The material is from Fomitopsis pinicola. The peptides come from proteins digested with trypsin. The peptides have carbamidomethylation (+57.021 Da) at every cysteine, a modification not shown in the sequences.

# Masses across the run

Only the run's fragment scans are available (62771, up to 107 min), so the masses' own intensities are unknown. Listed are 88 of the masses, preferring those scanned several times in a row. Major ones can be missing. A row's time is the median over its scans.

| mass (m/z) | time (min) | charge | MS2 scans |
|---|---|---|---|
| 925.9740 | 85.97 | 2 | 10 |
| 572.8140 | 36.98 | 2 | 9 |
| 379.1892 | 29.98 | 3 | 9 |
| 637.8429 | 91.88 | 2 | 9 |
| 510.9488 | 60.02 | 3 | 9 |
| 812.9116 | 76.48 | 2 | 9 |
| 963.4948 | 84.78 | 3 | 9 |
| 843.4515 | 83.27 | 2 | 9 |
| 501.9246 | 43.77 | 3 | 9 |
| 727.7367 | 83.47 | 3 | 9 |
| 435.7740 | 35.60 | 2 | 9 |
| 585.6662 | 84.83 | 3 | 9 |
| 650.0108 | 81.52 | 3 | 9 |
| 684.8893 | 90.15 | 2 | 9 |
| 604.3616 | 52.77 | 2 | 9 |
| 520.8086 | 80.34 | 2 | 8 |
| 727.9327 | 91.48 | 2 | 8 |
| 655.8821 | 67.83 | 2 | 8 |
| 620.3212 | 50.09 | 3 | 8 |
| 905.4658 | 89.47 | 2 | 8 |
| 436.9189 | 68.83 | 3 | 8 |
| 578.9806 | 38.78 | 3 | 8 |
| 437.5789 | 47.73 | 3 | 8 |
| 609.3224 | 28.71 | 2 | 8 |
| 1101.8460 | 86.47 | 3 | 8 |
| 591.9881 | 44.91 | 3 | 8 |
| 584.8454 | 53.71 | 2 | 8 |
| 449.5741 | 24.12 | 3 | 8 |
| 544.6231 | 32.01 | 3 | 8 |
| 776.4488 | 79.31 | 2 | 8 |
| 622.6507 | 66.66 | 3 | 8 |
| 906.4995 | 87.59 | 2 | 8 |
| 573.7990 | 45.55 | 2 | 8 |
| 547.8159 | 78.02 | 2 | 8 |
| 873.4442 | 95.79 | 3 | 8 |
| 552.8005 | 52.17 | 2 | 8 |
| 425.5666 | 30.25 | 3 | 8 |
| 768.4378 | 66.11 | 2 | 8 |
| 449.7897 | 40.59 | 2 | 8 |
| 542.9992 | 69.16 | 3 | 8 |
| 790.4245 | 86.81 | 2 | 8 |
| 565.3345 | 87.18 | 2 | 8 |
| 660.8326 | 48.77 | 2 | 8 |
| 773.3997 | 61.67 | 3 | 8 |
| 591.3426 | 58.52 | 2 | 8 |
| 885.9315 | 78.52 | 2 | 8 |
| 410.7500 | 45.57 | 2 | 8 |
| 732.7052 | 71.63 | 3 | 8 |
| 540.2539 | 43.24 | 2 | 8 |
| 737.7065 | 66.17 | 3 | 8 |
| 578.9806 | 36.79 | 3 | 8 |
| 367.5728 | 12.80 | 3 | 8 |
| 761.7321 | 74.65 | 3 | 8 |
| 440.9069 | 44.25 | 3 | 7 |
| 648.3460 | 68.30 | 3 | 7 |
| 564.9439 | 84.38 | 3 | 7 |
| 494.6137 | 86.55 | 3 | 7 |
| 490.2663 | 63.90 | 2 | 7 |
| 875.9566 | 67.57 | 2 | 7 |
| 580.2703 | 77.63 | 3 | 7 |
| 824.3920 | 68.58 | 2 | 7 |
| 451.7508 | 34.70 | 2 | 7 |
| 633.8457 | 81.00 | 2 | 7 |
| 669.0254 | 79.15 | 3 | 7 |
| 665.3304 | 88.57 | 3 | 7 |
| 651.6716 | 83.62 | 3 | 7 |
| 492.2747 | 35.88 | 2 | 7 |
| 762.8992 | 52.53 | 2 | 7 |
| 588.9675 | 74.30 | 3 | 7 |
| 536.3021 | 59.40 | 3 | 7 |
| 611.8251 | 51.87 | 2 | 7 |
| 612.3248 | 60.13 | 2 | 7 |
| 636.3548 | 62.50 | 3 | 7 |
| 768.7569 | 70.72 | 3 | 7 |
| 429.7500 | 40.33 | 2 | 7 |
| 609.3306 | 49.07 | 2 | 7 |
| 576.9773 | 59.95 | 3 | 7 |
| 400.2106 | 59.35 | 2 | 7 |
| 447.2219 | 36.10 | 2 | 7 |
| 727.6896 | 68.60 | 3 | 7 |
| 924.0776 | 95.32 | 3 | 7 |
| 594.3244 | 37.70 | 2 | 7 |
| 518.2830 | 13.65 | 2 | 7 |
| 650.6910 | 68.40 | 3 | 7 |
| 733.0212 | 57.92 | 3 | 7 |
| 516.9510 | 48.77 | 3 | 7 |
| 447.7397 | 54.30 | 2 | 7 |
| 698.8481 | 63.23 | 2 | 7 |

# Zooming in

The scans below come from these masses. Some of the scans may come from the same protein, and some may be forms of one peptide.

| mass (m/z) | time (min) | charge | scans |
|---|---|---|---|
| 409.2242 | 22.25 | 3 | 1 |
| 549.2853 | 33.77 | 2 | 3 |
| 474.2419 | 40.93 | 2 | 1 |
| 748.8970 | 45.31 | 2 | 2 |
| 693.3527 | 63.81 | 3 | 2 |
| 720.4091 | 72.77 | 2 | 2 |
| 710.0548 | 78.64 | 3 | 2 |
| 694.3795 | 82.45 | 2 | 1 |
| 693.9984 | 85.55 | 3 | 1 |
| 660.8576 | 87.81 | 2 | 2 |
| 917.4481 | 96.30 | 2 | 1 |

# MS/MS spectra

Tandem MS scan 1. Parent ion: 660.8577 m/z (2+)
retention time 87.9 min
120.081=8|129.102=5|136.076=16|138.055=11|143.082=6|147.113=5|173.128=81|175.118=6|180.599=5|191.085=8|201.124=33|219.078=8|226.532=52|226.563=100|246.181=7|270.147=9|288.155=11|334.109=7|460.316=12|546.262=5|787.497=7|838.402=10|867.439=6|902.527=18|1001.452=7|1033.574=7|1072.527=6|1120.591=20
Interpreted peaks: 147.113 [y1], 246.181 [y2], 460.316 [y4], 787.497 [y7], 902.527 [y8], 1033.574 [y9], 1120.591 [y10], 201.124 [b2], 288.155 [b3], 129.102 [y1-H2O], 270.147 [b3-H2O], 173.128 [a2], 191.085 [SM-CO internal], 219.078 [SM internal], 334.109 [SMD internal]
Assignment: SLSMDVIDTLVK (99%)
From: Citrate synthase (FOMPIDRAFT_1044595, S8EPS7, Fomitopsis schrenkii)

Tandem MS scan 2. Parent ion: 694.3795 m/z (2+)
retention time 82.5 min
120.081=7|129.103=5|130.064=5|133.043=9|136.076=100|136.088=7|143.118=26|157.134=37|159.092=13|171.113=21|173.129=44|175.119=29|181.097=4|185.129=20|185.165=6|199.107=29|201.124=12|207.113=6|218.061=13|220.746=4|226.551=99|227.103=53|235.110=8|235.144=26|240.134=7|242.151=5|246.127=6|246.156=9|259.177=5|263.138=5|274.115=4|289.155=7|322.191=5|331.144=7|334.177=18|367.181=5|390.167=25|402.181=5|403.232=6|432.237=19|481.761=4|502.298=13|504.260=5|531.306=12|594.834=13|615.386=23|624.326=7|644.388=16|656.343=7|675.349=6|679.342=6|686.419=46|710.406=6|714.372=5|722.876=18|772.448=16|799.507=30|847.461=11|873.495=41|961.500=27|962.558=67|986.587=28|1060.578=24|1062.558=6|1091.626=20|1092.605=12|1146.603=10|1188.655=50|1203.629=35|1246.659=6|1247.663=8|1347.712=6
Interpreted peaks: 175.119 [y1], 246.156 [y2], 432.237 [y3], 531.306 [y4], 644.388 [y5], 772.448 [y6], 873.495 [y7], 986.587 [y8], 1146.603 [y9], 1203.629 [y10], 185.129 [b2], 242.151 [b3], 402.181 [b4], 157.134 [a2], 331.144 [LGC internal], 133.043 [imm. C(cam)], 159.092 [imm. W]
Assignment: ALGCLTQLVWAR (99%)
From: Citrate synthase (FOMPIDRAFT_1044595, S8EPS7, Fomitopsis schrenkii)
Apparently also in the isolation window: TVPEYLALVVER (2+), giving 201.124 [b2], 403.232 [y3], 502.298 [y4], 615.386 [y5], 686.419 [y6], 799.507 [y7]

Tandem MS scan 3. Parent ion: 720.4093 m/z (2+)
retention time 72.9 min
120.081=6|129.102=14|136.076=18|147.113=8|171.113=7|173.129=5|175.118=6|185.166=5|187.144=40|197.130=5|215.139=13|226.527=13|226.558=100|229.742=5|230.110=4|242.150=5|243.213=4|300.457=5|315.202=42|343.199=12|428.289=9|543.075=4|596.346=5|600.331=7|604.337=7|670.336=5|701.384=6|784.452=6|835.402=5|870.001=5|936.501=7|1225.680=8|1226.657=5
Interpreted peaks: 147.113 [y1], 315.202 [y3], 428.289 [y4], 784.452 [y7], 1225.680 [y11], 215.139 [b2], 343.199 [b3], 129.102 [y1-H2O], 604.337 [y11-H2O 2+], 197.130 [b2-H2O], 187.144 [a2]
Assignment: TIQEALQEVIPAK (99%)
From: Citrate synthase (FOMPIDRAFT_1044595, S8EPS7, Fomitopsis schrenkii)

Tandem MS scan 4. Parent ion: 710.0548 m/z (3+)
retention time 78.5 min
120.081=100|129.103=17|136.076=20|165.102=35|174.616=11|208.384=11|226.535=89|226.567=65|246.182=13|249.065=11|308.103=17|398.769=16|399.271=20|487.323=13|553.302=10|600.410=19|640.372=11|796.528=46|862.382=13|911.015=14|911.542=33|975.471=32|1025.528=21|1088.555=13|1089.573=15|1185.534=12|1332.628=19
Interpreted peaks: 246.182 [y2], 487.323 [y4], 600.410 [y5], 796.528 [y7], 398.769 [y7 2+], 911.542 [y8], 911.015 [y16 2+], 308.103 [b2], 862.382 [b7], 975.471 [b8], 1088.555 [b9], 1332.628 [b11], 129.103 [y1-H2O], 120.081 [imm. F]
Assignment: FCETRPALLEDPVIQLVK (99%)
From: Citrate synthase (FOMPIDRAFT_1044595, S8EPS7, Fomitopsis schrenkii)

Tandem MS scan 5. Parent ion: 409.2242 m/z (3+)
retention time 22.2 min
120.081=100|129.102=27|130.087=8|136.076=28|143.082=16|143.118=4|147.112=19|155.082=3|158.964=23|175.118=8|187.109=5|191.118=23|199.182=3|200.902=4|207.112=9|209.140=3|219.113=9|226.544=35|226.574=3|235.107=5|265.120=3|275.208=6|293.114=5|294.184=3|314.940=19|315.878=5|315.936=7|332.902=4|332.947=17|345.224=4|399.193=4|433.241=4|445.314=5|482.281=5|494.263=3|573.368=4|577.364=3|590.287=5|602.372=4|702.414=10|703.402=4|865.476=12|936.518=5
Interpreted peaks: 147.112 [y1], 275.208 [y2], 445.314 [y4], 573.368 [y5], 702.414 [y6], 865.476 [y7], 433.241 [y7 2+], 936.518 [y8], 219.113 [b2], 129.102 [y1-H2O], 130.087 [y1-NH3], 191.118 [a2], 143.082 [AA internal], 207.112 [AY-CO internal], 235.107 [AY internal], 265.120 [YE-CO internal], 293.114 [YE internal], 120.081 [imm. F], 136.076 [imm. Y]
Assignment: FAAAYEQGIKK (99%)
From: Citrate synthase (FOMPIDRAFT_1044595, S8EPS7, Fomitopsis schrenkii)

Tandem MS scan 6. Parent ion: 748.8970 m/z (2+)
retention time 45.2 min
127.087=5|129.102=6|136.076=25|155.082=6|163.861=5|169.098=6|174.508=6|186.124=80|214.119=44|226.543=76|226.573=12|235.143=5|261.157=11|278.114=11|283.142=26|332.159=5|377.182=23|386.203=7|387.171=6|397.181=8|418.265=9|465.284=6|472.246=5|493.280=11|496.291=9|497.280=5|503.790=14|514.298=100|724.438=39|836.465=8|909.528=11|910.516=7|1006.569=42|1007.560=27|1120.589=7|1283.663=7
Interpreted peaks: 261.157 [y2], 514.298 [y5], 724.438 [y7], 909.528 [y9], 1006.569 [y10], 503.790 [y10 2+], 1283.663 [y12], 214.119 [b2], 377.182 [b3], 129.102 [y1-H2O], 497.280 [y5-NH3], 186.124 [a2], 127.087 [PG-CO internal], 155.082 [PG internal], 278.114 [YN internal], 283.142 [PGQ internal], 397.181 [NPGQ internal], 493.280 [PGQPI internal], 136.076 [imm. Y]
Assignment: NVYNPGQPIPGVNK (99%)
From: Citrate synthase (FOMPIDRAFT_1044595, S8EPS7, Fomitopsis schrenkii)

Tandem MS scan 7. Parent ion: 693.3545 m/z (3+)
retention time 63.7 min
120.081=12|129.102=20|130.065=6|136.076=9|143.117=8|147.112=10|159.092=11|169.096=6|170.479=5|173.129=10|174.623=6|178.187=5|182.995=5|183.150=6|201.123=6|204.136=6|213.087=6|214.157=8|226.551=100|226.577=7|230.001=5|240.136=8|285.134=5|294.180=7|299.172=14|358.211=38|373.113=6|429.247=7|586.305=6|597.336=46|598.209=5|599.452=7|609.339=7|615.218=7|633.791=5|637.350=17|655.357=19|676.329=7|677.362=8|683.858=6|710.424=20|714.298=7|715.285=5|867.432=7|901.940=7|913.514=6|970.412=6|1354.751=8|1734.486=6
Interpreted peaks: 147.112 [y1], 204.136 [y2], 358.211 [y4], 429.247 [y5], 597.336 [y7], 299.172 [y7 2+], 710.424 [y8], 285.134 [b2], 655.357 [b6], 867.432 [b8], 129.102 [y1-H2O], 637.350 [b6-H2O], 240.136 [PAA internal], 615.218 [PDCQN internal], 120.081 [imm. F]
Assignment: FHGLSIPDCQNVLPAAPGGK (90%)
From: Citrate synthase (FOMPIDRAFT_1044595, S8EPS7, Fomitopsis schrenkii)

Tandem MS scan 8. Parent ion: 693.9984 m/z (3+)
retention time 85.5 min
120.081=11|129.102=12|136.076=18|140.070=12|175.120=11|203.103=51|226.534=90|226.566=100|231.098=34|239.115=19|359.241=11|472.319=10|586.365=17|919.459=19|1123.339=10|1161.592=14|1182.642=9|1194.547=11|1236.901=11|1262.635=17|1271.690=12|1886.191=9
Interpreted peaks: 175.120 [y1], 359.241 [y3], 472.319 [y4], 586.365 [y5], 919.459 [y8], 1161.592 [y10], 1262.635 [y11], 231.098 [b2], 203.103 [a2], 136.076 [imm. Y]
Assignment: TEYWTHTLEDSMNLLAR (99%)
From: Citrate synthase (FOMPIDRAFT_1044595, S8EPS7, Fomitopsis schrenkii)

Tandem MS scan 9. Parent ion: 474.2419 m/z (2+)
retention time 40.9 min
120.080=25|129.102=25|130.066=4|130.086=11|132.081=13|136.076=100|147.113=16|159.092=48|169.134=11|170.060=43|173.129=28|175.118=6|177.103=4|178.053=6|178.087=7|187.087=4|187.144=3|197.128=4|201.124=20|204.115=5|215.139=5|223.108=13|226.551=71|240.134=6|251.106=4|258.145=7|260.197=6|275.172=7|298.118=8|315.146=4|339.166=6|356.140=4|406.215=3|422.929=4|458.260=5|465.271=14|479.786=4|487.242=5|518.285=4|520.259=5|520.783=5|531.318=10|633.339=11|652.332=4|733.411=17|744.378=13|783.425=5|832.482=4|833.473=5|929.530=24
Interpreted peaks: 147.113 [y1], 275.172 [y2], 406.215 [y3], 520.259 [y4], 633.339 [y5], 315.146 [b2], 129.102 [y1-H2O], 130.086 [y1-NH3], 258.145 [y2-NH3], 744.378 [y6-NH3], 298.118 [b2-NH3], 159.092 [imm. W]
Assignment: WQLNMQK (99%)
From: Citrate synthase (FOMPIDRAFT_1044595, S8EPS7, Fomitopsis schrenkii)
Apparently also in the isolation window: YSLEPVSKELEK (3+), giving 251.106 [b2], 518.285 [y4], 733.411 [y6], 832.482 [y7], 929.530 [y8]

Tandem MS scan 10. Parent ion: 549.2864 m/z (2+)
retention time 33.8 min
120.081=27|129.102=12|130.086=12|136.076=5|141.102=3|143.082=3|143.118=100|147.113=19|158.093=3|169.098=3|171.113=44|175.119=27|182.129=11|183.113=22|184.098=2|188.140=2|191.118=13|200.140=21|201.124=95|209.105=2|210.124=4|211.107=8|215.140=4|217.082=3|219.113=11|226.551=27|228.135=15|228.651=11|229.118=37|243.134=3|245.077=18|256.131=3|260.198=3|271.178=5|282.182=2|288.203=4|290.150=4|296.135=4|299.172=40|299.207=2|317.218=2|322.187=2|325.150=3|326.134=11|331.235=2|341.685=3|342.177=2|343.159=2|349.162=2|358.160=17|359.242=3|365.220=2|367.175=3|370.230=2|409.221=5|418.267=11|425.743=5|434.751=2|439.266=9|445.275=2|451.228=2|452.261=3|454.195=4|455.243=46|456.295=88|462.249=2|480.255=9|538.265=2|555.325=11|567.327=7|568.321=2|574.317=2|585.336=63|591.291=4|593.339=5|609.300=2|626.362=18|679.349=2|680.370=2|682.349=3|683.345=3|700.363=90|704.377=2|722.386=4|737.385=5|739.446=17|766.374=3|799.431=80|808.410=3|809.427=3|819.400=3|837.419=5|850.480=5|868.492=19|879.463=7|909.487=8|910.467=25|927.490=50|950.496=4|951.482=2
Compared with scan 5, the neutral mass is about 128.09 Da lighter. Recurring here: scan 5's b2 and y1. Shifted by that mass: scan 5's y4 to 317.218 (y3 here), y5 to 445.275 (y4 here), y6 to 574.317 (y5 here), y7 to 737.385 (y6 here), y8 to 808.410 (y7 here).
Interpreted peaks: 147.113 [y1], 260.198 [y2], 317.218 [y3], 445.275 [y4], 574.317 [y5], 737.385 [y6], 808.410 [y7], 879.463 [y8], 950.496 [y9], 219.113 [b2], 290.150 [b3], 129.102 [y1-H2O], 130.086 [y1-NH3], 299.207 [y3-H2O], 191.118 [a2], 120.081 [imm. F], 136.076 [imm. Y]
Assignment: FAAAYEQGIK (90%)
From: Citrate synthase (FOMPIDRAFT_1044595, S8EPS7, Fomitopsis schrenkii)
Apparently also in the isolation window: AVQVDEPALR (2+), giving 171.113 [b2], 175.119 [y1], 288.203 [y2], 299.172 [b3], 359.242 [y3], 456.295 [y4], 585.336 [y5], 700.363 [y6], 799.431 [y7], 927.490 [y8]

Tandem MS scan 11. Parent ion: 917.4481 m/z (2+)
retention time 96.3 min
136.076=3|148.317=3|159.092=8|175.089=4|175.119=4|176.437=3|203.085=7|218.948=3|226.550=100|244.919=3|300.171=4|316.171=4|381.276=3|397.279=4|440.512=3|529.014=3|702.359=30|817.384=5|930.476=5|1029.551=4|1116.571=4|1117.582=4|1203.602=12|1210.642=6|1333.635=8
Interpreted peaks: 175.119 [y1], 702.359 [y6], 817.384 [y7], 930.476 [y8], 1029.551 [y9], 1116.571 [y10], 1203.602 [y11], 203.085 [b2], 316.171 [b3], 175.089 [a2], 159.092 [imm. W], 1117.582 [y10 isotope]
Assignment: AMLWESSVLDPMEGIR (99%)
From: Citrate synthase (FOMPIDRAFT_1044595, S8EPS7, Fomitopsis schrenkii)

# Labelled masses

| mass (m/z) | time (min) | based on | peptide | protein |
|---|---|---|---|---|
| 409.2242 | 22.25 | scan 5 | FAAAYEQGIKK | Citrate synthase (S8EPS7) |
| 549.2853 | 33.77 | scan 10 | FAAAYEQGIK | Citrate synthase (S8EPS7) |
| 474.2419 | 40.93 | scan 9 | WQLNMQK | Citrate synthase (S8EPS7) |
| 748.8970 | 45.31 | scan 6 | NVYNPGQPIPGVNK | Citrate synthase (S8EPS7) |
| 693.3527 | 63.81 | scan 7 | FHGLSIPDCQNVLPAAPGGK | Citrate synthase (S8EPS7) |
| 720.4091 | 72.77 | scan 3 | TIQEALQEVIPAK | Citrate synthase (S8EPS7) |
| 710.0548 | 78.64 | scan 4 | FCETRPALLEDPVIQLVK | Citrate synthase (S8EPS7) |
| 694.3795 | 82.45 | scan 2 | ALGCLTQLVWAR | Citrate synthase (S8EPS7) |
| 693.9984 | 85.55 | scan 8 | TEYWTHTLEDSMNLLAR | Citrate synthase (S8EPS7) |
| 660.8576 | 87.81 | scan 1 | SLSMDVIDTLVK | Citrate synthase (S8EPS7) |
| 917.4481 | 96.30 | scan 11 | AMLWESSVLDPMEGIR | Citrate synthase (S8EPS7) |

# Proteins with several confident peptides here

- Scans 1, 2, 3, 4, 5, 6, 7, 8, 9, 10 and 11: 11 peptides of Citrate synthase (FOMPIDRAFT_1044595, S8EPS7, Fomitopsis schrenkii). These scans cover residues 27-39, 72-107, 176-203, 214-227, 307-313, 371-388, 439-450 and 461-472 of its 474 residues.